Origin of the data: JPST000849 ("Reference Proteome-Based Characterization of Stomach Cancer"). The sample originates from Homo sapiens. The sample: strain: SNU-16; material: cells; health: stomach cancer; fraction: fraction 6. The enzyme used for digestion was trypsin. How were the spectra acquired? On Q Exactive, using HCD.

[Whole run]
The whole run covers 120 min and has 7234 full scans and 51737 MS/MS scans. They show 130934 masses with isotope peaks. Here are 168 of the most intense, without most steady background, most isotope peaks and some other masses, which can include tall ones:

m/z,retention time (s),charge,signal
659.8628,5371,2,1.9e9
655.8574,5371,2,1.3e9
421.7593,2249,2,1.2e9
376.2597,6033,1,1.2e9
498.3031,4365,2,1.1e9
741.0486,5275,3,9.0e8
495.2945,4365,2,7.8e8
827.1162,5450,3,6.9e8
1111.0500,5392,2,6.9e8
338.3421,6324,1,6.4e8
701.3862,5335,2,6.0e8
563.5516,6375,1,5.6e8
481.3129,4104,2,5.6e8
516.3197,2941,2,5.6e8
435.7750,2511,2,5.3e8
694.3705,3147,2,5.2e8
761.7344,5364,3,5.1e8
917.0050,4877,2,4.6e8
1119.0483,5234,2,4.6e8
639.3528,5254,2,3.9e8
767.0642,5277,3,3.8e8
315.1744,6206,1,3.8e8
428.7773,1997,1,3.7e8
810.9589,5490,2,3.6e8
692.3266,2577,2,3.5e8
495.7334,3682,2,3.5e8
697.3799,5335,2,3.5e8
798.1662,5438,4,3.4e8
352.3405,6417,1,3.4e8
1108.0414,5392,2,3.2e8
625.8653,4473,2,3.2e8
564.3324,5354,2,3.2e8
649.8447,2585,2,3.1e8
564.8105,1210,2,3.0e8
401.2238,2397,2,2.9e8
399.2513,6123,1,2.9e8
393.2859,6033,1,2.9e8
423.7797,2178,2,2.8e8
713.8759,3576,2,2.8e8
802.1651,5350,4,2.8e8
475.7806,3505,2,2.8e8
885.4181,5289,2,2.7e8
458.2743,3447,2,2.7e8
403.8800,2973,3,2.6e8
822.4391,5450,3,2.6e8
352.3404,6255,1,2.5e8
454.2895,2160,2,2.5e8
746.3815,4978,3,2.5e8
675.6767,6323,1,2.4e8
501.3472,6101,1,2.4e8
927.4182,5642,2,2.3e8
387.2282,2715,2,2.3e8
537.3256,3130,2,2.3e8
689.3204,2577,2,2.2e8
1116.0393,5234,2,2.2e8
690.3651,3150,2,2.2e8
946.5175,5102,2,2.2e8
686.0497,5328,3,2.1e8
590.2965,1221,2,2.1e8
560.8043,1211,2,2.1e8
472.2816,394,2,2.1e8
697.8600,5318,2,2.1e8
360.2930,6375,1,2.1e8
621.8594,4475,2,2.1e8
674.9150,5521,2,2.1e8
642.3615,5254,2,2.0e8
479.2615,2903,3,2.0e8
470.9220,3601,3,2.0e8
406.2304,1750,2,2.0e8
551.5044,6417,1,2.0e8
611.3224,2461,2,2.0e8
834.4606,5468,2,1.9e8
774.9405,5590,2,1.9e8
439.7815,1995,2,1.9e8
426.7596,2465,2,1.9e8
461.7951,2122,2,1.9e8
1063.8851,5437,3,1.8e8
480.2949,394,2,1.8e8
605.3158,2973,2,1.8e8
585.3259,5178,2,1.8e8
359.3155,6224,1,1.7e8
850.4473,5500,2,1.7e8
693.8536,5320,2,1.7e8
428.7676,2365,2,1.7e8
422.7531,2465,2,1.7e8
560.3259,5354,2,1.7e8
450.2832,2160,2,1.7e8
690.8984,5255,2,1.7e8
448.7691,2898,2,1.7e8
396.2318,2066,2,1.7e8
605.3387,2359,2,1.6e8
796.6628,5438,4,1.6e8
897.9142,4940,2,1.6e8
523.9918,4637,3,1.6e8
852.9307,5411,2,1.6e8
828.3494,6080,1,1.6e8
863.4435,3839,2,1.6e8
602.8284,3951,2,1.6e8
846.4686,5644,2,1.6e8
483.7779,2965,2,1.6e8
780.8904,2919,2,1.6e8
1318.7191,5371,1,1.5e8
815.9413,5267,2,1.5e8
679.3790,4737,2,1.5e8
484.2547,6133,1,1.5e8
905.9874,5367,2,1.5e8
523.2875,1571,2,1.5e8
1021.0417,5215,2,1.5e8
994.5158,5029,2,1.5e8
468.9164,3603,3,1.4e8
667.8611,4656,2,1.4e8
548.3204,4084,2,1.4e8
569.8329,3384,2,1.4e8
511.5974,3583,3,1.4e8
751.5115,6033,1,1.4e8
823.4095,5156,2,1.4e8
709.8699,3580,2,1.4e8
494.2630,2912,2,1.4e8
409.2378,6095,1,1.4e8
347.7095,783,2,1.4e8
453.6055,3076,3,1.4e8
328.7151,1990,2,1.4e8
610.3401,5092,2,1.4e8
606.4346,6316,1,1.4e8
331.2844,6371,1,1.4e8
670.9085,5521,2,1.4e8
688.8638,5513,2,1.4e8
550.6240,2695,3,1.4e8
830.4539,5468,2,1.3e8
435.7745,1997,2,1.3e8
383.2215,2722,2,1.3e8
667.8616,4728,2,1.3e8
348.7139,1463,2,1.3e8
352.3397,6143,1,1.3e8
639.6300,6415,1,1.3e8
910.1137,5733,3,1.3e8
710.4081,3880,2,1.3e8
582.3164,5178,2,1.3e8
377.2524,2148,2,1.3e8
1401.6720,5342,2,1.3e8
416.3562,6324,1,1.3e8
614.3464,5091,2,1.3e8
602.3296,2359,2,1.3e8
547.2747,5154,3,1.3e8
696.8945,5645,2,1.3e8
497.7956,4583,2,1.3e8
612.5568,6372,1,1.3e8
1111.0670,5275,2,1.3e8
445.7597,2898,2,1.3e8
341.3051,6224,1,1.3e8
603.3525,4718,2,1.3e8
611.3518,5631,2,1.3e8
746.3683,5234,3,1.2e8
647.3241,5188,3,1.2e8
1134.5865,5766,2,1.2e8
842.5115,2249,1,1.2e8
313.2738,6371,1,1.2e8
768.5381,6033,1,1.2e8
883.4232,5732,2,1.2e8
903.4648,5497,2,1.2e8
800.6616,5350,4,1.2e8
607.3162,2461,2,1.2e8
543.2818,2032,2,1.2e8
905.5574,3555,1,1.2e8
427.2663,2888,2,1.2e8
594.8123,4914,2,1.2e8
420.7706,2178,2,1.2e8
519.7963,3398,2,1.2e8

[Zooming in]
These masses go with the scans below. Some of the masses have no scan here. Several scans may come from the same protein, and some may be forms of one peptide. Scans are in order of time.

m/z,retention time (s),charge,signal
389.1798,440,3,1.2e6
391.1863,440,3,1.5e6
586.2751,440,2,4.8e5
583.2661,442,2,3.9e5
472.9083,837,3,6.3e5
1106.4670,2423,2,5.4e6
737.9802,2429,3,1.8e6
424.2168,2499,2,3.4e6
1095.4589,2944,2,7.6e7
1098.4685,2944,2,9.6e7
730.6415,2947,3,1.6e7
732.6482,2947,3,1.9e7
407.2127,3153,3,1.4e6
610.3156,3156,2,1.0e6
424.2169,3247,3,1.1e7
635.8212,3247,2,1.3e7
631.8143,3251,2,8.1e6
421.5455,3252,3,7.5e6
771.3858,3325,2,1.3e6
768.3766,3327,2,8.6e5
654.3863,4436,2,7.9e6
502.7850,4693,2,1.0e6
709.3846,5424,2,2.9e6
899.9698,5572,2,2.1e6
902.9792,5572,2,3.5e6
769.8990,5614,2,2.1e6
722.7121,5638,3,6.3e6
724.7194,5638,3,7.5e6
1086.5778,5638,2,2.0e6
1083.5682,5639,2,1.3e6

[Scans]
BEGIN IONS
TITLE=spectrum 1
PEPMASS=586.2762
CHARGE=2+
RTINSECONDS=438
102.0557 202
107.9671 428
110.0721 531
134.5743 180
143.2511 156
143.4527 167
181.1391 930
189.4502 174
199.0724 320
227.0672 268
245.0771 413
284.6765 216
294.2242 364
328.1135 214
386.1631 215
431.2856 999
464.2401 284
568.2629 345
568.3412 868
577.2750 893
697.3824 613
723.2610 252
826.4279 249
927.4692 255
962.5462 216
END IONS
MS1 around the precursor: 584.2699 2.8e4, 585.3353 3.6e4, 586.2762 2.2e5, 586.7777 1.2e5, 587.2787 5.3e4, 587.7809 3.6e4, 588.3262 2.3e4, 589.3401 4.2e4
Explained peaks:
- y1 +R[Label:13C(6)], 181.1391
- y2 +L, 294.2242
- y3 +H, 431.2856
- y4 +H, 568.3412
- y4^2, 284.6765
- y5 +E, 697.3824
- y6 +E, 826.4279
- y7 +T, 927.4692
- y7^2, 464.2401
- b2 +ED, 245.0771
- b2-18, 227.0672
- b3-18, 328.1135
- b6-18, 723.2610
- a1, 102.0557
- prec-18^2, 577.2750
- Imm-H, 110.0721
Peptide call: EDTEEHHLR[Label:13C(6)]
How sure: 99%
Other candidates: nothing close
From: Heterogeneous nuclear ribonucleoproteins A2/B1 (HNRNPA2B1, P22626) (or a close relative)

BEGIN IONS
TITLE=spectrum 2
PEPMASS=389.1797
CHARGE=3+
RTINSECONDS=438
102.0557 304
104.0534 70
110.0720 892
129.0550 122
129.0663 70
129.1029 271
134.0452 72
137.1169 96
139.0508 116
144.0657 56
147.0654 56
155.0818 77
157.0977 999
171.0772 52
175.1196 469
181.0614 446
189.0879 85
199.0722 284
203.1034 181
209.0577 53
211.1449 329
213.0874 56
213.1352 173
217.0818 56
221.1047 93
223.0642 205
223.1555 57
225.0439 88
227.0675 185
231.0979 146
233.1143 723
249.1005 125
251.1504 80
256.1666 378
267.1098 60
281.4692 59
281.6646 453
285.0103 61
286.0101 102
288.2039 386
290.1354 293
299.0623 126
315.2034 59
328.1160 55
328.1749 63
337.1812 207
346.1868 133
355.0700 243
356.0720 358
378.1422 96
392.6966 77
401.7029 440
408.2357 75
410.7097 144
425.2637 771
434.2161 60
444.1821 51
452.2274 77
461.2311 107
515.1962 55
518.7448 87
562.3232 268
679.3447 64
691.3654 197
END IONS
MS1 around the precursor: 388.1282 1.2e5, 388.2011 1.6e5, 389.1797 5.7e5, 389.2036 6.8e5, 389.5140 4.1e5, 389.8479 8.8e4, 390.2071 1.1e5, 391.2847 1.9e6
Against scan 1, the neutral mass is about 6.02 Da lighter. Moved by the same mass, divided by the ion's charge: that scan's y1 to 175.1196, y2 to 288.2039, y3 to 425.2637, y4 to 562.3232, y4^2 to 281.6646.
Explained peaks:
- y1 +R, 175.1196
- y2 +L, 288.2039
- y3 +H, 425.2637
- y3^2, 213.1352
- y4 +H, 562.3232
- y4^2, 281.6646
- y5 +E, 691.3654
- y5^2, 346.1868
- y6^2 +E, 410.7097
- y7^2 +T, 461.2311
- y8^2 +D, 518.7448
- y3-17, 408.2357
- y5-18^2, 337.1812
- y6-18^2, 401.7029
- y7-18^2, 452.2274
- b2-18, 227.0675
- b3-18, 328.1160
- a1, 102.0557
- a2, 217.0818
- int TE-28, 203.1034
- int TE-18, 213.0874
- int HL-28, 223.1555
- int TE, 231.0979
- int EH-18, 249.1005
- int HL, 251.1504
- int EH, 267.1098
- Imm-H, 110.0720
Peptide call: EDTEEHHLR
How sure: 99%
Other candidates: nothing close
From: Heterogeneous nuclear ribonucleoproteins A2/B1 (HNRNPA2B1, P22626) (or a close relative)

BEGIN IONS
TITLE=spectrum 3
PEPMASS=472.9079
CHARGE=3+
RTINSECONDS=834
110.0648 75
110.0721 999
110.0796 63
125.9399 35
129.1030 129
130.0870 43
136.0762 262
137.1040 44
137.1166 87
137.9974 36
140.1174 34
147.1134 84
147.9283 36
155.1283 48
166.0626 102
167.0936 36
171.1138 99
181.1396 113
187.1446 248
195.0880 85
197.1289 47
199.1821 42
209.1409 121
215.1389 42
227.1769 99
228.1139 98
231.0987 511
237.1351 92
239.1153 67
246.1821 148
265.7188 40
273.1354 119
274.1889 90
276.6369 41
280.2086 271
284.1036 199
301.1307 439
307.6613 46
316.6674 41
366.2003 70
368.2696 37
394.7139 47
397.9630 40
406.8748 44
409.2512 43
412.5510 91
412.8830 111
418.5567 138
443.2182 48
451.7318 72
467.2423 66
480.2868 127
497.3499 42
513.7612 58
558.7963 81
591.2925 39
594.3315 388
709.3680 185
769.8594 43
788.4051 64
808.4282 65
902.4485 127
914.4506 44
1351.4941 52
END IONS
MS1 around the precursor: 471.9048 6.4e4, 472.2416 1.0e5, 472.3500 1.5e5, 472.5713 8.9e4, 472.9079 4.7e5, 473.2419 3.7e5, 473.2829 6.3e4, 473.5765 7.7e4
Explained peaks:
- y1 +R[Label:13C(6)], 181.1396
- y2 +V, 280.2086
- y3 +E, 409.2512
- y4 +A, 480.2868
- y5 +N, 594.3315
- y6^2 +H, 366.2003
- y7 +G, 788.4051
- y7^2, 394.7139
- y8 +N, 902.4485
- y8^2, 451.7318
- y10^2 +TI, 558.7963
- y11^3 +H, 418.5567
- b2 +YH, 301.1307
- y8-17^2, 443.2182
- a2, 273.1354
- int GH-28, 167.0936
- int TI-28, 187.1446
- int GH, 195.0880
- int TI-18, 197.1289
- int TI, 215.1389
- int HT, 239.1153
- Imm-H, 110.0721
- Imm-Y, 136.0762
Peptide call: YHTINGHNAEVR[Label:13C(6)]
How sure: 99%
Other candidates: nothing close
From: Heterogeneous nuclear ribonucleoproteins A2/B1 (HNRNPA2B1, P22626)

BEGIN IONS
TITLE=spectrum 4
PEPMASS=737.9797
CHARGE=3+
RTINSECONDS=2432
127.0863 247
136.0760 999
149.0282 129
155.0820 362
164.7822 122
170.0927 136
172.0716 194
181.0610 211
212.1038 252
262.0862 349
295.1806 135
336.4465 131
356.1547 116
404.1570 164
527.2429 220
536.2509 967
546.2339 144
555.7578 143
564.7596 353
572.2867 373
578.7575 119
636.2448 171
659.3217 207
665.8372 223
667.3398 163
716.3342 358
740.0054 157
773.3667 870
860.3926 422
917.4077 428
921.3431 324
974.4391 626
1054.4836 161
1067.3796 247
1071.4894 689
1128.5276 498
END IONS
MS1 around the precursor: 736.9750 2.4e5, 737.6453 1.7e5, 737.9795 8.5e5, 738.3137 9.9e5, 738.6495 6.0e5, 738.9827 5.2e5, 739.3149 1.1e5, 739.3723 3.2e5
Explained peaks:
- y3 +GGR[Label:13C(6)], 295.1806
- y6 +GGY, 572.2867
- y7 +S, 659.3217
- y8 +G, 716.3342
- y9 +G, 773.3667
- y10 +S, 860.3926
- y11 +G, 917.4077
- y12 +G, 974.4391
- y13 +P, 1071.4894
- y13^2, 536.2509
- y14 +G, 1128.5276
- y14^2, 564.7596
- b2 +NM[Oxidation], 262.0862
- b6, 636.2448
- b10, 921.3431
- y13-18^2, 527.2429
- y14-18^2, 555.7578
- b11-17, 1067.3796
- int GP-28, 127.0863
- int GP, 155.0820
- int GN, 172.0716
- int GGP, 212.1038
- int PGGSG, 356.1547
- int PYGGGN, 546.2339
- Imm-Y, 136.0760
Peptide call: NM[Oxidation]GGPYGGGNYGPGGSGGSGGYGGR[Label:13C(6)]
How sure: 99%
Other candidates: nothing close
From: Heterogeneous nuclear ribonucleoproteins A2/B1 (HNRNPA2B1, P22626)

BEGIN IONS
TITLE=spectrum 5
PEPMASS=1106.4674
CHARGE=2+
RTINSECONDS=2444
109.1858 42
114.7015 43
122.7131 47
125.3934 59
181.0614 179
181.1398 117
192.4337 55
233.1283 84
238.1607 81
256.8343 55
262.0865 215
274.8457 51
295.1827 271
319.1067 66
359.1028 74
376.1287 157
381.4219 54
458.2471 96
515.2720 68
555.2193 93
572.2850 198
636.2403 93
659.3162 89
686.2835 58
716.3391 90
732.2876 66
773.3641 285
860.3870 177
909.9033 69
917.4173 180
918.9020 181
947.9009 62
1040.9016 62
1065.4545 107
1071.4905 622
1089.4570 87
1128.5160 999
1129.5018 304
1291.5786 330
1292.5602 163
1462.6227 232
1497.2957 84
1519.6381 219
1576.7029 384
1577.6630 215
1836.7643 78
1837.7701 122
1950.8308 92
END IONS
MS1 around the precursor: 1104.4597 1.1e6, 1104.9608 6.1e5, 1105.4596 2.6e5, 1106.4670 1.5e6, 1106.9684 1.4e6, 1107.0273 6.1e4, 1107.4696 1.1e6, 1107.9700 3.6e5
Same neutral mass as scan 4, in a different charge state and at about the same time. Recurring here: that scan's y6, y7, y8, y9, y10, y11, y13 and y14.
Explained peaks:
- y1 +R[Label:13C(6)], 181.1398
- y2 +G, 238.1607
- y3 +G, 295.1827
- y4 +Y, 458.2471
- y5 +G, 515.2720
- y6 +G, 572.2850
- y7 +S, 659.3162
- y8 +G, 716.3391
- y9 +G, 773.3641
- y10 +S, 860.3870
- y11 +G, 917.4173
- y13 +PG, 1071.4905
- y14 +G, 1128.5160
- y15 +Y, 1291.5786
- y17 +GN, 1462.6227
- y18 +G, 1519.6381
- y19 +G, 1576.7029
- y21 +PY, 1836.7643
- y21^2, 918.9020
- y23 +GG, 1950.8308
- b2 +NM[Oxidation], 262.0865
- b3 +G, 319.1067
- b4 +G, 376.1287
- b6 +PY, 636.2403
- y21-18^2, 909.9033
- b4-17, 359.1028
- b8-18, 732.2876
- y21 isotope, 1837.7701
Peptide call: NM[Oxidation]GGPYGGGNYGPGGSGGSGGYGGR[Label:13C(6)]
How sure: 99%
Other candidates: nothing close
From: Heterogeneous nuclear ribonucleoproteins A2/B1 (HNRNPA2B1, P22626)

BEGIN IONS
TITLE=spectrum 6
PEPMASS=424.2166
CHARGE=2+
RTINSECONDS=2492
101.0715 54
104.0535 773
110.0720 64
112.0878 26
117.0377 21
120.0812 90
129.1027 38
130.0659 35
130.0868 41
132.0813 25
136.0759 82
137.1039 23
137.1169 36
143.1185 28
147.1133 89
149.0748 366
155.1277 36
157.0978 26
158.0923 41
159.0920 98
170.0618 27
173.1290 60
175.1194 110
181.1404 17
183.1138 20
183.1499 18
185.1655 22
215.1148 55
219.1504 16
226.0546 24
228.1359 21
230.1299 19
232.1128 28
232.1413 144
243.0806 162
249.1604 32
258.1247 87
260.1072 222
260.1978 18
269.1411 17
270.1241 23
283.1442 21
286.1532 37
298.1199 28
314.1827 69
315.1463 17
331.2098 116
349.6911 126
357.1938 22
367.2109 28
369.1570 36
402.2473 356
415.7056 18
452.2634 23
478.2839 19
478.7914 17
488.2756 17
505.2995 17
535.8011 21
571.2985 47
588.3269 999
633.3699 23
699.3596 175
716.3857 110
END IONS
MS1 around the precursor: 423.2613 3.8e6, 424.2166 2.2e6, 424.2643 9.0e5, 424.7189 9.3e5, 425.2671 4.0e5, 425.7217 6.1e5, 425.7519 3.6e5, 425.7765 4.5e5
Explained peaks:
- y1 +R, 175.1194
- y2 +G, 232.1413
- y3 +V, 331.2098
- y4 +A, 402.2473
- y5 +W, 588.3269
- y6 +Q, 716.3857
- b2 +MQ, 260.1072
- y1-17, 158.0923
- y2-17, 215.1148
- y3-17, 314.1827
- y5-17, 571.2985
- y5-17^2, 286.1532
- y6-17, 699.3596
- b2-17, 243.0806
- a2, 232.1128
- prec-17^2, 415.7056
- int VG-28, 129.1027
- int VG, 157.0978
- int AVG, 228.1359
- int WA-28, 230.1299
- int WA, 258.1247
- int QW, 315.1463
- int WAV, 357.1938
- Imm-Q, 101.0715
- Imm-M, 104.0535
- Imm-R-17, 112.0878
- Imm-W, 159.0920
Peptide call: MQWAVGR
How sure: 99%
Other candidates: nothing close
From: Sigma non-opioid intracellular receptor 1 (SIGMAR1, Q99720)

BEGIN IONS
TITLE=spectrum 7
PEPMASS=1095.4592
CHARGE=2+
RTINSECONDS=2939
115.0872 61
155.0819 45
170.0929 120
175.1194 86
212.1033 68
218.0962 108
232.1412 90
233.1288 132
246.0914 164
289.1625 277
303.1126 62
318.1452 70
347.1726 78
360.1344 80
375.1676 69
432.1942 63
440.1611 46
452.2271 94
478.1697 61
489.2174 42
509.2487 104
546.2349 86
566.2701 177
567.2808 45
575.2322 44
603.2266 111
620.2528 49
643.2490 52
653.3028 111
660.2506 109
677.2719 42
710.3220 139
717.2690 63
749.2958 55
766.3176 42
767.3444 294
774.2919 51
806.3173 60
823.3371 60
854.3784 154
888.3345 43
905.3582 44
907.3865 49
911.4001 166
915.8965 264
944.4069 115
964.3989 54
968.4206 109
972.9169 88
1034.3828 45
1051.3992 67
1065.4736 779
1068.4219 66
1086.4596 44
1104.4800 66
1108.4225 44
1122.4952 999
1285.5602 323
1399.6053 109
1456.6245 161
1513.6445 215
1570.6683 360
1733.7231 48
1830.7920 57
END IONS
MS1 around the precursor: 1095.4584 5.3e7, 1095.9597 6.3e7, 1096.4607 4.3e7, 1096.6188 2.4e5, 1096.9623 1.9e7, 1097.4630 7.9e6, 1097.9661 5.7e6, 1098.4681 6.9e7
Explained peaks:
- y1 +R, 175.1194
- y2 +G, 232.1412
- y3 +G, 289.1625
- y4 +Y, 452.2271
- y5 +G, 509.2487
- y6 +G, 566.2701
- y7 +S, 653.3028
- y8 +G, 710.3220
- y9 +G, 767.3444
- y10 +S, 854.3784
- y11 +G, 911.4001
- y12 +G, 968.4206
- y13 +P, 1065.4736
- y14 +G, 1122.4952
- y15 +Y, 1285.5602
- y16 +N, 1399.6053
- y17 +G, 1456.6245
- y18 +G, 1513.6445
- y19 +G, 1570.6683
- y20 +Y, 1733.7231
- y21 +P, 1830.7920
- y21^2, 915.8965
- y22^2 +G, 944.4069
- y23^2 +G, 972.9169
- b2 +NM, 246.0914
- b3 +G, 303.1126
- b4 +G, 360.1344
- b6 +PY, 620.2528
- b7 +G, 677.2719
- b10 +GGN, 905.3582
- b11 +Y, 1068.4219
- y14-18, 1104.4800
- y21-17^2, 907.3865
- y23-17^2, 964.3989
- b5-17, 440.1611
- b6-17, 603.2266
- b7-17, 660.2506
- b8-17, 717.2690
- b9-17, 774.2919
- b10-17, 888.3345
- b11-17, 1051.3992
- b12-17, 1108.4225
- a2, 218.0962
- prec-18^2, 1086.4596
- int GP, 155.0819
- int GGP, 212.1033
- int GPY, 318.1452
- int GGPY, 375.1676
- int PYGGGN, 546.2349
Peptide call: NMGGPYGGGNYGPGGSGGSGGYGGR
How sure: 99%
Other candidates: nothing close
From: Heterogeneous nuclear ribonucleoproteins A2/B1 (HNRNPA2B1, P22626)

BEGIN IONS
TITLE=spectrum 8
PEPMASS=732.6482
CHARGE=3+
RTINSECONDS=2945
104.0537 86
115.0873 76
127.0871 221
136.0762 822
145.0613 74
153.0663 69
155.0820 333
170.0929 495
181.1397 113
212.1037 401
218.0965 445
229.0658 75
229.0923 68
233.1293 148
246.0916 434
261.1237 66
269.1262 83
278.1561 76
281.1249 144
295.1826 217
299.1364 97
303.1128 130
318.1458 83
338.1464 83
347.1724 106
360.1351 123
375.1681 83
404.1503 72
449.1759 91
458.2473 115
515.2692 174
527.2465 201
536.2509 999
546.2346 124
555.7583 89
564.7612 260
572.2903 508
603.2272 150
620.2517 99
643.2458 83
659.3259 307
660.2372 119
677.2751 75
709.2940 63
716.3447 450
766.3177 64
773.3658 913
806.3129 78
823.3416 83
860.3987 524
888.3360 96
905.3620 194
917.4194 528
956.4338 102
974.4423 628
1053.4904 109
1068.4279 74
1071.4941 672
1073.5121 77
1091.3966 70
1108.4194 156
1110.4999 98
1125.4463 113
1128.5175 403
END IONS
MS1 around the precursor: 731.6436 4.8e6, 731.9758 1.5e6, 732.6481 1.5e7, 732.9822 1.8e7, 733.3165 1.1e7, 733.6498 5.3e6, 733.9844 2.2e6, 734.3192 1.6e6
Against scan 7, the neutral mass is about 6.02 Da heavier. Recurring here: that scan's b2, b3, b4, b6, b7, b10 and b11. Moved by the same mass: scan 7's y1 to 181.1397, y3 to 295.1826, y4 to 458.2473, y5 to 515.2692, y6 to 572.2903.
Explained peaks:
- y1 +R[Label:13C(6)], 181.1397
- y3 +GG, 295.1826
- y4 +Y, 458.2473
- y5 +G, 515.2692
- y6 +G, 572.2903
- y7 +S, 659.3259
- y8 +G, 716.3447
- y9 +G, 773.3658
- y10 +S, 860.3987
- y11 +G, 917.4194
- y12 +G, 974.4423
- y13 +P, 1071.4941
- y13^2, 536.2509
- y14 +G, 1128.5175
- y14^2, 564.7612
- b2 +NM, 246.0916
- b3 +G, 303.1128
- b4 +G, 360.1351
- b6 +PY, 620.2517
- b7 +G, 677.2751
- b10 +GGN, 905.3620
- b11 +Y, 1068.4279
- b12 +G, 1125.4463
- y3-17, 278.1561
- y12-18, 956.4338
- y13-18, 1053.4904
- y13-18^2, 527.2465
- y14-18, 1110.4999
- y14-18^2, 555.7583
- b2-17, 229.0658
- b6-17, 603.2272
- b10-17, 888.3360
- b12-17, 1108.4194
- a2, 218.0965
- int GP-28, 127.0871
- int GS, 145.0613
- int GP, 155.0820
- int GGP, 212.1037
- int GGN, 229.0923
- int PY-28, 233.1293
- int PY, 261.1237
- int GPGG, 269.1262
- int PGGS, 299.1364
- int GPY, 318.1458
- int GGPY, 375.1681
- int PYGGGN, 546.2346
- Imm-M, 104.0537
- Imm-Y, 136.0762
Peptide call: NMGGPYGGGNYGPGGSGGSGGYGGR[Label:13C(6)]
How sure: 99%
Other candidates: nothing close
From: Heterogeneous nuclear ribonucleoproteins A2/B1 (HNRNPA2B1, P22626)

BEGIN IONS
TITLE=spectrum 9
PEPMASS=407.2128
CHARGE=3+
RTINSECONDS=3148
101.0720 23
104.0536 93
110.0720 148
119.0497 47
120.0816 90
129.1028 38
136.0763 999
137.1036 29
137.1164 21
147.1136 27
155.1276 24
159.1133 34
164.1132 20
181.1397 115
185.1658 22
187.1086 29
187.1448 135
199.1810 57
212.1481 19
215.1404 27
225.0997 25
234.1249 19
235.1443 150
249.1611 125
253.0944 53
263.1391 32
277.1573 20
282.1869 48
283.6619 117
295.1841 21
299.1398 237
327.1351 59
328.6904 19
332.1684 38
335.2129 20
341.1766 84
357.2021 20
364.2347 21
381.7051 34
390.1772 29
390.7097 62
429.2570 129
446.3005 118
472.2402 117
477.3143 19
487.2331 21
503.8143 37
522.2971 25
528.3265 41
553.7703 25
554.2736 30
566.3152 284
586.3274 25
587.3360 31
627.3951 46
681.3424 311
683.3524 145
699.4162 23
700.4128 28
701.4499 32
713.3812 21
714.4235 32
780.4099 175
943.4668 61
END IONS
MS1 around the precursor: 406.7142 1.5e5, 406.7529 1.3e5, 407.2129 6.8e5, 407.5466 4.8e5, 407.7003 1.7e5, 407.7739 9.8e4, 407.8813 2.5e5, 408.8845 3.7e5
Explained peaks:
- y1 +R[Label:13C(6)], 181.1397
- y2 +T, 282.1869
- y3 +F, 429.2570
- y4 +H, 566.3152
- y4^2, 283.6619
- y5 +D, 681.3424
- y5^2, 341.1766
- y6 +V, 780.4099
- y6^2, 390.7097
- y7 +Y, 943.4668
- y7^2, 472.2402
- y8^2 +Y, 553.7703
- b2 +IY, 277.1573
- y1-17, 164.1132
- y5-18^2, 332.1684
- y6-18^2, 381.7051
- a2, 249.1611
- int DH-28, 225.0997
- int YV-28, 235.1443
- int DH, 253.0944
- int YV, 263.1391
- int YY-28, 299.1398
- int YY, 327.1351
- Imm-H, 110.0720
- Imm-F, 120.0816
- Imm-Y, 136.0763
- y8^2 isotope, 554.2736
Peptide call: IYYVDHFTR[Label:13C(6)]
How sure: 99%
Other candidates: nothing close
From: E3 ubiquitin-protein ligase Itchy homolog (ITCH, Q96J02)

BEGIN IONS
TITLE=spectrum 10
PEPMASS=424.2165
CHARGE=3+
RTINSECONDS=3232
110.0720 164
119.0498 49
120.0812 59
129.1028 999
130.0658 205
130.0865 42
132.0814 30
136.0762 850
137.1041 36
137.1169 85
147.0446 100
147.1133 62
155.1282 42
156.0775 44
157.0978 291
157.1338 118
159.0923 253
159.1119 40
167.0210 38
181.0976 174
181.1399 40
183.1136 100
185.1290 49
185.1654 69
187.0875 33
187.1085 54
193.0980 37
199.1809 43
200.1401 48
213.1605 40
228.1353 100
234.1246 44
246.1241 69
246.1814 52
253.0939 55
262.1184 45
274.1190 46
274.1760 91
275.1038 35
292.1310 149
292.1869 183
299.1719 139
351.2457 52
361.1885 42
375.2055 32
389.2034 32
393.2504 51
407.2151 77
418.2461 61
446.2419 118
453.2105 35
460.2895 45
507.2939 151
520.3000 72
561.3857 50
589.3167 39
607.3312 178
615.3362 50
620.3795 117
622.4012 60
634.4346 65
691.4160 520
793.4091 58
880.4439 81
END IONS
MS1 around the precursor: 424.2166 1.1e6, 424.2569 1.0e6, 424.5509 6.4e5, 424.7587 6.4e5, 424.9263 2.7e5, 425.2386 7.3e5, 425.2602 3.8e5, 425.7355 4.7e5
Explained peaks:
- y1 +K[Label:13C(6)15N(2)], 155.1282
- y2 +H, 292.1869
- y3 +D, 407.2151
- y4 +L, 520.3000
- y5 +S, 607.3312
- y6 +W, 793.4091
- y7 +S, 880.4439
- b2 +YQ, 292.1310
- y1-18, 137.1169
- y2-18, 274.1760
- y3-18, 389.2034
- y5-18, 589.3167
- b2-18, 274.1190
- b2-17, 275.1038
- int SLDH, 453.2105
- Imm-H, 110.0720
- Imm-Y, 136.0762
- Imm-W, 159.0923
Peptide call: YQVSWSLDHK[Label:13C(6)15N(2)]
How sure: 99%
Other candidates: nothing close
From: Translocon-associated protein subunit delta (SSR4, P51571)

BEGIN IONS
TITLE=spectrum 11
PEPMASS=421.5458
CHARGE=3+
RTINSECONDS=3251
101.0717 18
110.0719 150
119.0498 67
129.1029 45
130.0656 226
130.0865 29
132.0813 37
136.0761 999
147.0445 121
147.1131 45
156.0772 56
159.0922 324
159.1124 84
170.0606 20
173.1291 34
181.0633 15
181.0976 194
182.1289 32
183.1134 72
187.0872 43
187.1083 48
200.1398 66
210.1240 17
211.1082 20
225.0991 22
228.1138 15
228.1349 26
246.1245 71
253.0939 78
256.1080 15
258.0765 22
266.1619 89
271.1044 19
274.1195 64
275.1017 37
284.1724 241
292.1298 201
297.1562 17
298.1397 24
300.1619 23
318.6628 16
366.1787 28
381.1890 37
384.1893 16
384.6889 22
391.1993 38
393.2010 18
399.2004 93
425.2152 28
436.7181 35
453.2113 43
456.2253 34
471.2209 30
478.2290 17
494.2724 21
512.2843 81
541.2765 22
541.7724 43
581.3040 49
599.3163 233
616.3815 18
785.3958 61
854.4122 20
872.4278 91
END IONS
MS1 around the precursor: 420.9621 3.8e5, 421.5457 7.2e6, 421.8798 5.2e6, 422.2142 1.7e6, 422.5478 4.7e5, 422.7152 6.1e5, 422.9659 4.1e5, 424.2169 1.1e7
Relative to scan 10, this peptide measures about 8.01 Da lighter. Recurring here: that scan's b2. Shifted by that mass: scan 10's y1 to 147.1131, y2 to 284.1724, y3 to 399.2004, y4 to 512.2843, y5 to 599.3163.
Explained peaks:
- y1 +K, 147.1131
- y2 +H, 284.1724
- y3 +D, 399.2004
- y4 +L, 512.2843
- y5 +S, 599.3163
- y5^2, 300.1619
- y6 +W, 785.3958
- y6^2, 393.2010
- y7 +S, 872.4278
- y7^2, 436.7181
- b2 +YQ, 292.1298
- b3 +V, 391.1993
- b4 +S, 478.2290
- y1-18, 129.1029
- y1-17, 130.0865
- y2-18, 266.1619
- y3-18, 381.1890
- y4-18, 494.2724
- y5-18, 581.3040
- y6-17^2, 384.6889
- y7-18, 854.4122
- y9-18^2, 541.2765
- y9-17^2, 541.7724
- b2-18, 274.1195
- b2-17, 275.1017
- int VS-28, 159.1124
- int VS, 187.1083
- int QV-28, 200.1398
- int DH-28, 225.0991
- int QV, 228.1349
- int DH, 253.0939
- int LDH, 366.1787
- int SLDH, 453.2113
- Imm-Q, 101.0717
- Imm-H, 110.0719
- Imm-Y, 136.0761
- Imm-W, 159.0922
Peptide call: YQVSWSLDHK
How sure: 99%
Other candidates: nothing close
From: Translocon-associated protein subunit delta (SSR4, P51571)

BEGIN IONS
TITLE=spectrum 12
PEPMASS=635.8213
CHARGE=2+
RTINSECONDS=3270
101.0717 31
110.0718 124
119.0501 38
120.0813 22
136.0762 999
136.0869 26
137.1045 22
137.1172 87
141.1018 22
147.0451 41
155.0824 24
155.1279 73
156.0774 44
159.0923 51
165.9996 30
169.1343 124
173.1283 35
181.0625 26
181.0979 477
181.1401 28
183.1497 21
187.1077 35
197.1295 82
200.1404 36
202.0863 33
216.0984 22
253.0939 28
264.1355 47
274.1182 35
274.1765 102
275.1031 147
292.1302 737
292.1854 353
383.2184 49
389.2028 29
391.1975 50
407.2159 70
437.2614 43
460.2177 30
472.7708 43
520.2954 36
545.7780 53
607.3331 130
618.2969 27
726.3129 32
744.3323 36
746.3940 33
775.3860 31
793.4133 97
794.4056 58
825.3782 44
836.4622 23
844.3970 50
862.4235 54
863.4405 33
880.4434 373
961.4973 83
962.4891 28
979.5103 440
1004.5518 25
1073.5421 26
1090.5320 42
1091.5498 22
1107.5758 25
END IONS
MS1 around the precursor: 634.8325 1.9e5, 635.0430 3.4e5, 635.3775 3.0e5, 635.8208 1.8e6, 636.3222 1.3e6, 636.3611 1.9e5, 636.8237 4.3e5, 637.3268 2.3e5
Same neutral mass as scan 10, at another charge. Recurring here: that scan's b2, y1, y2, y3, y4, y5, y6 and y7.
Explained peaks:
- y1 +K[Label:13C(6)15N(2)], 155.1279
- y2 +H, 292.1854
- y3 +D, 407.2159
- y4 +L, 520.2954
- y5 +S, 607.3331
- y6 +W, 793.4133
- y7 +S, 880.4434
- y8 +V, 979.5103
- y9 +Q, 1107.5758
- b2 +YQ, 292.1302
- b3 +V, 391.1975
- y1-18, 137.1172
- y2-18, 274.1765
- y3-18, 389.2028
- y6-18, 775.3860
- y7-18, 862.4235
- y8-18, 961.4973
- y8-17, 962.4891
- y9-17, 1090.5320
- y9-17^2, 545.7780
- b2-18, 274.1182
- b2-17, 275.1031
- b4-18, 460.2177
- a2, 264.1355
- int VS, 187.1077
- int DH, 253.0939
- Imm-Q, 101.0717
- Imm-H, 110.0718
- Imm-Y, 136.0762
- Imm-W, 159.0923
Peptide call: YQVSWSLDHK[Label:13C(6)15N(2)]
How sure: 99%
Other candidates: nothing close
From: Translocon-associated protein subunit delta (SSR4, P51571)

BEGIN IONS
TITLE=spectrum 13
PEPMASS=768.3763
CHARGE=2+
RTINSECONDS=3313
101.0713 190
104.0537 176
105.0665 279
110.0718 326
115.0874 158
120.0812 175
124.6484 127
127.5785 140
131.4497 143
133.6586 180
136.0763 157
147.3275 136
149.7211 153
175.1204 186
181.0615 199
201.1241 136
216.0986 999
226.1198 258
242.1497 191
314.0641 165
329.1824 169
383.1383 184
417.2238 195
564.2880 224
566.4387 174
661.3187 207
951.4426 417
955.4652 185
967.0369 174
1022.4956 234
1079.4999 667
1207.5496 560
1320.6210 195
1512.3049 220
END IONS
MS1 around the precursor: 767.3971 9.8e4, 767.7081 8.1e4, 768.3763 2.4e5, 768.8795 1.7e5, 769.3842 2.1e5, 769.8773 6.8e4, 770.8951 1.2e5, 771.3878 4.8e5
Explained peaks:
- y1 +R, 175.1204
- y3 +NQ, 417.2238
- y4 +F, 564.2880
- y7 +MQQ, 951.4426
- y8 +A, 1022.4956
- y9 +G, 1079.4999
- y10 +Q, 1207.5496
- b2 +SQ, 216.0986
- b3 +L, 329.1824
- int QL, 242.1497
- Imm-Q, 101.0713
- Imm-M, 104.0537
- Imm-F, 120.0812
Peptide call: SQLQGAMQQFNQR
How sure: 99%
Other candidates: nothing close
From: E3 ubiquitin-protein ligase Itchy homolog (ITCH, Q96J02)

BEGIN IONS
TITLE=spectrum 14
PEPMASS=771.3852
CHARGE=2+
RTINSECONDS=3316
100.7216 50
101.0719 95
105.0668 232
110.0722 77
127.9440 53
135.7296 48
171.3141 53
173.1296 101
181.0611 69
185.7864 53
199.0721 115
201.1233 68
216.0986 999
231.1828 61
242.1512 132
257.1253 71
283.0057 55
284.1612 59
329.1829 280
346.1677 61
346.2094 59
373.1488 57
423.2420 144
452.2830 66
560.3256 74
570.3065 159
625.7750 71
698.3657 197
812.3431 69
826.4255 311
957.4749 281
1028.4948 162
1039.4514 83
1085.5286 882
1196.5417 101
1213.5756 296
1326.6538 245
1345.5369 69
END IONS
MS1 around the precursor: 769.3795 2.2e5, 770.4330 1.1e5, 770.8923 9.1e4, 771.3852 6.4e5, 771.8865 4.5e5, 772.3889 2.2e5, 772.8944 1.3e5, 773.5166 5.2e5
Compared with scan 13, the neutral mass is about 6.02 Da heavier. Shared peaks include that scan's b2 and b3. Shifted by that mass: scan 13's y3 to 423.2420, y4 to 570.3065, y7 to 957.4749, y8 to 1028.4948, y9 to 1085.5286.
Explained peaks:
- y3 +NQR[Label:13C(6)], 423.2420
- y4 +F, 570.3065
- y5 +Q, 698.3657
- y6 +Q, 826.4255
- y7 +M, 957.4749
- y8 +A, 1028.4948
- y9 +G, 1085.5286
- y10 +Q, 1213.5756
- y11 +L, 1326.6538
- b2 +SQ, 216.0986
- b3 +L, 329.1829
- y10-17, 1196.5417
- b2-17, 199.0721
- int QL, 242.1512
- int QQ, 257.1253
- Imm-Q, 101.0719
Peptide call: SQLQGAMQQFNQR[Label:13C(6)]
How sure: 99%
Other candidates: nothing close
From: E3 ubiquitin-protein ligase Itchy homolog (ITCH, Q96J02)

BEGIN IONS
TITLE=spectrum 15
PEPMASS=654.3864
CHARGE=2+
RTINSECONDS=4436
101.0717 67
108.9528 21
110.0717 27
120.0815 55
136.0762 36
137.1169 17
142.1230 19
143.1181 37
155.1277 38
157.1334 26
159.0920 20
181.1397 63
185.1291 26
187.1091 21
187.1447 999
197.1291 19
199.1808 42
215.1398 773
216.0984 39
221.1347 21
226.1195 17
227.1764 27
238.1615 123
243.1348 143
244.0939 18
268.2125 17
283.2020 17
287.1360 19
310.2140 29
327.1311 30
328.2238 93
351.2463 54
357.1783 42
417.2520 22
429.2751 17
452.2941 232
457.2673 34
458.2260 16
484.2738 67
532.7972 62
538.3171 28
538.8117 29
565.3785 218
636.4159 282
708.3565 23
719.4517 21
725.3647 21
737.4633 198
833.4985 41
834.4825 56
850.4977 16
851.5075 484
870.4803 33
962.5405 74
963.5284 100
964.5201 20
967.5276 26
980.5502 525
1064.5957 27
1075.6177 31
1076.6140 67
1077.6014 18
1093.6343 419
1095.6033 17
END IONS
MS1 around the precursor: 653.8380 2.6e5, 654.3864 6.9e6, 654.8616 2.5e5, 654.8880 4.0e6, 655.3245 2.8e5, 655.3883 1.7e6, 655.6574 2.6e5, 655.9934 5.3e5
Explained peaks:
- y1 +R[Label:13C(6)], 181.1397
- y2 +G, 238.1615
- y3 +I, 351.2463
- y4 +T, 452.2941
- y5 +I, 565.3785
- y6 +A, 636.4159
- y7 +T, 737.4633
- y8 +N, 851.5075
- y9 +E, 980.5502
- y10 +L, 1093.6343
- b2 +TL, 215.1398
- b3 +L, 328.2238
- b4 +E, 457.2673
- y2-17, 221.1347
- y7-18, 719.4517
- y8-18, 833.4985
- y8-17, 834.4825
- y8-18^2, 417.2520
- y9-18, 962.5405
- y9-17, 963.5284
- y10-18, 1075.6177
- y10-17, 1076.6140
- y10-18^2, 538.3171
- y10-17^2, 538.8117
- b2-18, 197.1291
- b3-18, 310.2140
- a2, 187.1447
- a4, 429.2751
- int AI-28, 157.1334
- int AI, 185.1291
- int LL-28, 199.1808
- int NT, 216.0984
- int LL, 227.1764
- int LE, 243.1348
- int EN, 244.0939
- int NTA, 287.1360
- int LEN, 357.1783
- int LENT, 458.2260
Peptide call: TLLENTAITIGR[Label:13C(6)]
How sure: 99%
Other candidates: nothing close
From: Transportin-1 (TNPO1, Q92973)

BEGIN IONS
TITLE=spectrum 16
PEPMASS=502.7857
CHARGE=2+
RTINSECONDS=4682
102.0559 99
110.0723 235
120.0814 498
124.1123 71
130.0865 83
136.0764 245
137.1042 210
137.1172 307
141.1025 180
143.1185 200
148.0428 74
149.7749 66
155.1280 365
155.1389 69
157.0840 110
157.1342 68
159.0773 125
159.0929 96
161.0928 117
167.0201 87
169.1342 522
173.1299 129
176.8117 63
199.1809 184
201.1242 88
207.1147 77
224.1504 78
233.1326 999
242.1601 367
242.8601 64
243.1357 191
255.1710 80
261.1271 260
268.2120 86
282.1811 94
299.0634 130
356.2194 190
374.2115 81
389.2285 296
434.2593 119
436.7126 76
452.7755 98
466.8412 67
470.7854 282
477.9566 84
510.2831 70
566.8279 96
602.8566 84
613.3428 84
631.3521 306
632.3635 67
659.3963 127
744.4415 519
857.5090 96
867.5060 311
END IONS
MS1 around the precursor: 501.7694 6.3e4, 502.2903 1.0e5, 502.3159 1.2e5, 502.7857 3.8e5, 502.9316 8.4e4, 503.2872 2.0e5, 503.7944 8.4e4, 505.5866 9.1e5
Explained peaks:
- y1 +K[Label:13C(6)15N(2)], 155.1280
- y2 +S, 242.1601
- y3 +F, 389.2285
- y5 +EL, 631.3521
- y6 +L, 744.4415
- b2 +M[Oxidation]I, 261.1271
- b3 +L, 374.2115
- y1-18, 137.1172
- y2-18, 224.1504
- y5-18, 613.3428
- a2, 233.1326
- prec-64^2, 470.7854
- int LE, 243.1357
- int ILE, 356.2194
- Imm-E, 102.0559
- Imm-F, 120.0814
Peptide call: M[Oxidation]ILELFSK[Label:13C(6)15N(2)]
How sure: 99%
Other candidates: nothing close
From: Glutathione S-transferase omega-1 (GSTO1, P78417)

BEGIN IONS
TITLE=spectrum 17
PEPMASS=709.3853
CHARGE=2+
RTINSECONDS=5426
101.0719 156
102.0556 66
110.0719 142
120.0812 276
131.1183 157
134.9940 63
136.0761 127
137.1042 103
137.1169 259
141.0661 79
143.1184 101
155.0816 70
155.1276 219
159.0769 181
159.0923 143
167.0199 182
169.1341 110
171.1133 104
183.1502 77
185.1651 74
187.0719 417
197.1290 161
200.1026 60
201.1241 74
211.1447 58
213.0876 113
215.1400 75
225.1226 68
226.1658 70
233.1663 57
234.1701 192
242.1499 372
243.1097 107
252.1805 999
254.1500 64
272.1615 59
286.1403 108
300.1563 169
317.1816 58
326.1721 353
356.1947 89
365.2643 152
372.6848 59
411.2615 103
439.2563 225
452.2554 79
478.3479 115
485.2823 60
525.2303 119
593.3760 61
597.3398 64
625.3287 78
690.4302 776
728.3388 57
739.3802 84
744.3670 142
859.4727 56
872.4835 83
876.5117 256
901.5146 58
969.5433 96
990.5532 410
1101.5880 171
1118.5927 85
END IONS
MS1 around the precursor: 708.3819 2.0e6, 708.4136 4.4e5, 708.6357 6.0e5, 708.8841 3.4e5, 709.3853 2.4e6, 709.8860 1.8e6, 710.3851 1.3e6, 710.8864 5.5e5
Explained peaks:
- y1 +K[Label:13C(6)15N(2)], 155.1276
- y2 +P, 252.1805
- y3 +L, 365.2643
- y4 +L, 478.3479
- y5 +D, 593.3760
- y6 +P, 690.4302
- y7 +W, 876.5117
- y8 +N, 990.5532
- b2 +GE, 187.0719
- b3 +L, 300.1563
- b6 +QNW, 728.3388
- y1-18, 137.1169
- y2-18, 234.1701
- y9-17, 1101.5880
- b5-17, 525.2303
- a2, 159.0769
- a3, 272.1615
- int LP-28, 183.1502
- int LP, 211.1447
- int PD, 213.0876
- int LQ, 242.1499
- int QN, 243.1097
- int PDL, 326.1721
- int LQN, 356.1947
- int PDLL, 439.2563
- Imm-Q, 101.0719
- Imm-E, 102.0556
- Imm-W, 159.0923
Peptide call: GELQNWPDLLPK[Label:13C(6)15N(2)]
How sure: 99%
Other candidates: nothing close
From: Transportin-1 (TNPO1, Q92973)

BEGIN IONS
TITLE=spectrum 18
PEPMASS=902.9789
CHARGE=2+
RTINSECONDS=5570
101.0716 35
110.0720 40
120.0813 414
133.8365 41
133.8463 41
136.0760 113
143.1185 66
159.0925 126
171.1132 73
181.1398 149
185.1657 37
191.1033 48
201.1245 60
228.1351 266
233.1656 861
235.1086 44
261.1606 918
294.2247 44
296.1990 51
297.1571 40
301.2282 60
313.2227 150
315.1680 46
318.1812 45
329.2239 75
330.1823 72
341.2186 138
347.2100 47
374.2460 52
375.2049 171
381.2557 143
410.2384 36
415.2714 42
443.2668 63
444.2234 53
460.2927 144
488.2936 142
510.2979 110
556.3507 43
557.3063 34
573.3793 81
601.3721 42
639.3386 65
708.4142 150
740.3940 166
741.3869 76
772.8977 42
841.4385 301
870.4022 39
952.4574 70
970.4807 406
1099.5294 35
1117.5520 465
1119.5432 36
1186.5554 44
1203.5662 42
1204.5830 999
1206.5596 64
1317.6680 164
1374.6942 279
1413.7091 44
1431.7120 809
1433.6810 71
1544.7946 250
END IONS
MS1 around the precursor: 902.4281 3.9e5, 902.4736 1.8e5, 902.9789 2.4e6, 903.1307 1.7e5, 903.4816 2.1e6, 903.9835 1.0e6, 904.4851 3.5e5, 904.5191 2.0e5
Explained peaks:
- y1 +R[Label:13C(6)], 181.1398
- y2 +L, 294.2247
- y3 +S, 381.2557
- y4 +E, 510.2979
- y5 +E, 639.3386
- y6 +T, 740.3940
- y7 +T, 841.4385
- y8 +E, 970.4807
- y9 +F, 1117.5520
- y10 +S, 1204.5830
- y11 +L, 1317.6680
- y12 +G, 1374.6942
- y13 +G, 1431.7120
- y14 +I, 1544.7946
- y14^2, 772.8977
- b2 +LF, 261.1606
- b3 +I, 374.2460
- b5 +GG, 488.2936
- b6 +L, 601.3721
- y13-18, 1413.7091
- a2, 233.1656
- a5, 460.2927
- a6, 573.3793
- int IG-28, 143.1185
- int IG, 171.1132
- int LS, 201.1245
- int IGG, 228.1351
- int SF, 235.1086
- int GGLS, 315.1680
- int FIG, 318.1812
- int IGGL, 341.2186
- int FIGG, 375.2049
- Imm-F, 120.0813
Peptide call: LFIGGLSFETTEESLR[Label:13C(6)]
How sure: 99%
Other candidates: nothing close
From: Heterogeneous nuclear ribonucleoproteins A2/B1 (HNRNPA2B1, P22626)

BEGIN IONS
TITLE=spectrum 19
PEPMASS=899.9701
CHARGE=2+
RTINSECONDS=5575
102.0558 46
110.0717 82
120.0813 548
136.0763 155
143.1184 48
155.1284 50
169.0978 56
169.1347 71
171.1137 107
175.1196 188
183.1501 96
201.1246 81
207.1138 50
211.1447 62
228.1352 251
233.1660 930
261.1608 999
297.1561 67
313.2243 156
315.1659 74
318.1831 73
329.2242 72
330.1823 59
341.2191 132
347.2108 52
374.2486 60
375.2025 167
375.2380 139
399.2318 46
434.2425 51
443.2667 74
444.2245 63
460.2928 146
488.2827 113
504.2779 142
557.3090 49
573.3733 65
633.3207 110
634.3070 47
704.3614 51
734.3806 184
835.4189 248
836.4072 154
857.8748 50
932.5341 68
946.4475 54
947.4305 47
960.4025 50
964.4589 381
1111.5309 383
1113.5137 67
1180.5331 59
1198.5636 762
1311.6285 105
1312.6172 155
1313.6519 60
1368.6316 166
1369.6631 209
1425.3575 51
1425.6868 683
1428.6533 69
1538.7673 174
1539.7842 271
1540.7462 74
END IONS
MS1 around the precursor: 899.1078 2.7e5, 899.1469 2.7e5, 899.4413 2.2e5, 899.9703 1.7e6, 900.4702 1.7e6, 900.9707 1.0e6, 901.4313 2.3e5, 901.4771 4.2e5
Against scan 18, the neutral mass is about 6.02 Da lighter. Recurring here: scan 18's b2, b3 and b5. Shifted by that mass: that scan's y1 to 175.1196, y3 to 375.2380, y4 to 504.2779, y5 to 633.3207, y6 to 734.3806.
Explained peaks:
- y1 +R, 175.1196
- y3 +SL, 375.2380
- y4 +E, 504.2779
- y5 +E, 633.3207
- y6 +T, 734.3806
- y7 +T, 835.4189
- y8 +E, 964.4589
- y9 +F, 1111.5309
- y10 +S, 1198.5636
- y11 +L, 1311.6285
- y13 +GG, 1425.6868
- y14 +I, 1538.7673
- b2 +LF, 261.1608
- b3 +I, 374.2486
- b5 +GG, 488.2827
- y8-18, 946.4475
- y8-17, 947.4305
- y10-18, 1180.5331
- a2, 233.1660
- a5, 460.2928
- int IG-28, 143.1184
- int IG, 171.1137
- int LS, 201.1246
- int IGG, 228.1352
- int GGLS, 315.1659
- int FIG, 318.1831
- int IGGL, 341.2191
- int FIGG, 375.2025
- Imm-E, 102.0558
- Imm-F, 120.0813
Peptide call: LFIGGLSFETTEESLR
How sure: 99%
Other candidates: nothing close
From: Heterogeneous nuclear ribonucleoproteins A2/B1 (HNRNPA2B1, P22626)

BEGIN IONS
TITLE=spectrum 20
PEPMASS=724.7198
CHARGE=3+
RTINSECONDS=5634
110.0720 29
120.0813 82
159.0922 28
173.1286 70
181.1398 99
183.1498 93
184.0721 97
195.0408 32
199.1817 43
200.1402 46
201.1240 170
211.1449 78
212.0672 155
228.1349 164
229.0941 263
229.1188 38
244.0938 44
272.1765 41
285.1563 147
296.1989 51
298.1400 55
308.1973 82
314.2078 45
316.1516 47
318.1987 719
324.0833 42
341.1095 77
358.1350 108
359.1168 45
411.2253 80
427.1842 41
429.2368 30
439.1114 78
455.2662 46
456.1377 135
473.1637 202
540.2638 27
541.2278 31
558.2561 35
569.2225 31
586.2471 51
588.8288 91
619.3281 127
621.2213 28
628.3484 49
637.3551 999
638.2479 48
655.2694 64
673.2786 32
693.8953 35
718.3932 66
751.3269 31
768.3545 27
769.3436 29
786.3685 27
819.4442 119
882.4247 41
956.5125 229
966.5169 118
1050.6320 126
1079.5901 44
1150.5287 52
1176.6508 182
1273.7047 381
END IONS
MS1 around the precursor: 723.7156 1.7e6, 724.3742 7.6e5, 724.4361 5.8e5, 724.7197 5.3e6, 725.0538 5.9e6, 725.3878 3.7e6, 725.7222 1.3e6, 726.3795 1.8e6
Explained peaks:
- y1 +R[Label:13C(6)], 181.1398
- y2 +H, 318.1987
- y5 +SVD, 619.3281
- y6 +V, 718.3932
- y7 +T, 819.4442
- y8 +F, 966.5169
- y9 +L, 1079.5901
- y10 +P, 1176.6508
- y10^2, 588.8288
- y11 +P, 1273.7047
- y11^2, 637.3551
- y12^2 +I, 693.8953
- b2 +NN, 229.0941
- b3 +E, 358.1350
- b4 +D, 473.1637
- b5 +I, 586.2471
- b6 +S, 673.2786
- b7 +I, 786.3685
- y11-18^2, 628.3484
- b2-17, 212.0672
- b3-17, 341.1095
- b4-17, 456.1377
- b5-17, 569.2225
- b6-18, 655.2694
- b7-18, 768.3545
- b7-17, 769.3436
- b8-17, 882.4247
- a5, 558.2561
- int IS-28, 173.1286
- int IP-28, 183.1498
- int IS, 201.1240
- int IP, 211.1449
- int DI, 229.1188
- int NE, 244.0938
- int ISI-18, 296.1989
- int DIS-18, 298.1400
- int IPP, 308.1973
- int ISI, 314.2078
- int DIS, 316.1516
- int DISI, 429.2368
- int PPLF, 455.2662
- Imm-H, 110.0720
- Imm-F, 120.0813
Peptide call: NNEDISIIPPLFTVSVDHR[Label:13C(6)]
How sure: 99%
Other candidates: nothing close
From: Translocon-associated protein subunit delta (SSR4, P51571)

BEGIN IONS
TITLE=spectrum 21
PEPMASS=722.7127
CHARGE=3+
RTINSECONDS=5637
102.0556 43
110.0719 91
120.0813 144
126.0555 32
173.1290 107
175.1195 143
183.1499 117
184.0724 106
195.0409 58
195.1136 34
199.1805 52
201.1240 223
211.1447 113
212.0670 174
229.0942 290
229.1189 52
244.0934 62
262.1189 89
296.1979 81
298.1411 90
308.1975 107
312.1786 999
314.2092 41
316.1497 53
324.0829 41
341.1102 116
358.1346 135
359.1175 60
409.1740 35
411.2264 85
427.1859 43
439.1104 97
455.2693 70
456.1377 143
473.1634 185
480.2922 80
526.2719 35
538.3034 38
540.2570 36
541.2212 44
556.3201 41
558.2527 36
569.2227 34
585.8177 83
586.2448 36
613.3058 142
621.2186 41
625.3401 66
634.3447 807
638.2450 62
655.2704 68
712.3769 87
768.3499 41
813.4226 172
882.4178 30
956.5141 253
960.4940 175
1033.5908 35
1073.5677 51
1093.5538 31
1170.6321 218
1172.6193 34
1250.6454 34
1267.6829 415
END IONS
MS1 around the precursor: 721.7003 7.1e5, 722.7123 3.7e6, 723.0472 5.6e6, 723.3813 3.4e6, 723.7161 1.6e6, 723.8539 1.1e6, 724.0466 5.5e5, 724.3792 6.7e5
Against scan 20, the neutral mass is about 6.02 Da lighter. Recurring here: that scan's b2, b3, b4 and b5. Shifted by that mass: that scan's y1 to 175.1195, y2 to 312.1786, y5 to 613.3058, y6 to 712.3769, y7 to 813.4226.
Explained peaks:
- y1 +R, 175.1195
- y2 +H, 312.1786
- y4 +VD, 526.2719
- y5 +S, 613.3058
- y6 +V, 712.3769
- y7 +T, 813.4226
- y8 +F, 960.4940
- y9 +L, 1073.5677
- y10 +P, 1170.6321
- y10^2, 585.8177
- y11 +P, 1267.6829
- y11^2, 634.3447
- b2 +NN, 229.0942
- b3 +E, 358.1346
- b4 +D, 473.1634
- b5 +I, 586.2448
- b10, 1093.5538
- y11-17, 1250.6454
- y11-18^2, 625.3401
- b2-17, 212.0670
- b3-17, 341.1102
- b4-17, 456.1377
- b5-17, 569.2227
- b6-18, 655.2704
- b7-18, 768.3499
- b8-17, 882.4178
- a5, 558.2527
- int IS-28, 173.1290
- int IP-28, 183.1499
- int PP, 195.1136
- int IS, 201.1240
- int IP, 211.1447
- int DI, 229.1189
- int NE, 244.0934
- int ISI-18, 296.1979
- int DIS-18, 298.1411
- int IPP, 308.1975
- int ISI, 314.2092
- int DIS, 316.1497
- int NED, 359.1175
- int PPLF, 455.2693
- Imm-E, 102.0556
- Imm-H, 110.0719
- Imm-F, 120.0813
Peptide call: NNEDISIIPPLFTVSVDHR
How sure: 99%
Other candidates: nothing close
From: Translocon-associated protein subunit delta (SSR4, P51571)

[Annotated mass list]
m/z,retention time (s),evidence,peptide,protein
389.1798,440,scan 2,EDTEEHHLR,HNRNPA2B1 (or a close relative)
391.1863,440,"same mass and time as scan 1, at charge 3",EDTEEHHLR[Label:13C(6)],HNRNPA2B1 (or a close relative)
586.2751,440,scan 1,EDTEEHHLR[Label:13C(6)],HNRNPA2B1 (or a close relative)
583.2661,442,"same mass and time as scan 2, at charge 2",EDTEEHHLR,HNRNPA2B1 (or a close relative)
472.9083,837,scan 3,YHTINGHNAEVR[Label:13C(6)],HNRNPA2B1
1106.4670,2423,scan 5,NM[Oxidation]GGPYGGGNYGPGGSGGSGGYGGR[Label:13C(6)],HNRNPA2B1
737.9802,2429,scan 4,NM[Oxidation]GGPYGGGNYGPGGSGGSGGYGGR[Label:13C(6)],HNRNPA2B1
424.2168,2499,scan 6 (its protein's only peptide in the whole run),MQWAVGR,SIGMAR1 (rests on one peptide)
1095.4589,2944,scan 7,NMGGPYGGGNYGPGGSGGSGGYGGR,HNRNPA2B1
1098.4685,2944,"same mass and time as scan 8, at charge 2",NMGGPYGGGNYGPGGSGGSGGYGGR[Label:13C(6)],HNRNPA2B1
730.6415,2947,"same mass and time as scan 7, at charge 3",NMGGPYGGGNYGPGGSGGSGGYGGR,HNRNPA2B1
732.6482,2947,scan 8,NMGGPYGGGNYGPGGSGGSGGYGGR[Label:13C(6)],HNRNPA2B1
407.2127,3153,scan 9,IYYVDHFTR[Label:13C(6)],ITCH
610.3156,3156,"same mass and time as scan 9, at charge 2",IYYVDHFTR[Label:13C(6)],ITCH
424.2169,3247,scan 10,YQVSWSLDHK[Label:13C(6)15N(2)],SSR4
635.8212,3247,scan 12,YQVSWSLDHK[Label:13C(6)15N(2)],SSR4
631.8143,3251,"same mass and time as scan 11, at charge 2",YQVSWSLDHK,SSR4
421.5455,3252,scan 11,YQVSWSLDHK,SSR4
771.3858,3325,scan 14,SQLQGAMQQFNQR[Label:13C(6)],ITCH
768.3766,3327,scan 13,SQLQGAMQQFNQR,ITCH
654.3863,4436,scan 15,TLLENTAITIGR[Label:13C(6)],TNPO1
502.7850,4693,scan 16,M[Oxidation]ILELFSK[Label:13C(6)15N(2)],GSTO1
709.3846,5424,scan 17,GELQNWPDLLPK[Label:13C(6)15N(2)],TNPO1
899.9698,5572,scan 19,LFIGGLSFETTEESLR,HNRNPA2B1
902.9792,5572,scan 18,LFIGGLSFETTEESLR[Label:13C(6)],HNRNPA2B1
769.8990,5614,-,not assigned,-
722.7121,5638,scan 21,NNEDISIIPPLFTVSVDHR,SSR4
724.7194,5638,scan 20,NNEDISIIPPLFTVSVDHR[Label:13C(6)],SSR4
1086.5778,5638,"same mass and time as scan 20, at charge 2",NNEDISIIPPLFTVSVDHR[Label:13C(6)],SSR4
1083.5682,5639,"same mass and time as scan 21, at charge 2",NNEDISIIPPLFTVSVDHR,SSR4

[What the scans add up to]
- Scans 1, 2, 3, 4, 5, 7, 8, 18 and 19: 4 peptides of Heterogeneous nuclear ribonucleoproteins A2/B1 (HNRNPA2B1, P22626). These scans cover residues 23-38, 121-129, 174-185 and 326-350 of its 353 residues. 1 of the peptides could also come from a close relative.
- Scans 9, 13 and 14: 2 peptides of E3 ubiquitin-protein ligase Itchy homolog (ITCH, Q96J02). These scans cover residues 374-382 and 405-417 of its 903 residues.
- Scans 10, 11, 12, 20 and 21: 2 peptides of Translocon-associated protein subunit delta (SSR4, P51571). These scans cover residues 86-95 and 121-139 of its 173 residues.
- Scans 15 and 17: 2 peptides of Transportin-1 (TNPO1, Q92973). These scans cover residues 129-140 and 774-785 of its 898 residues.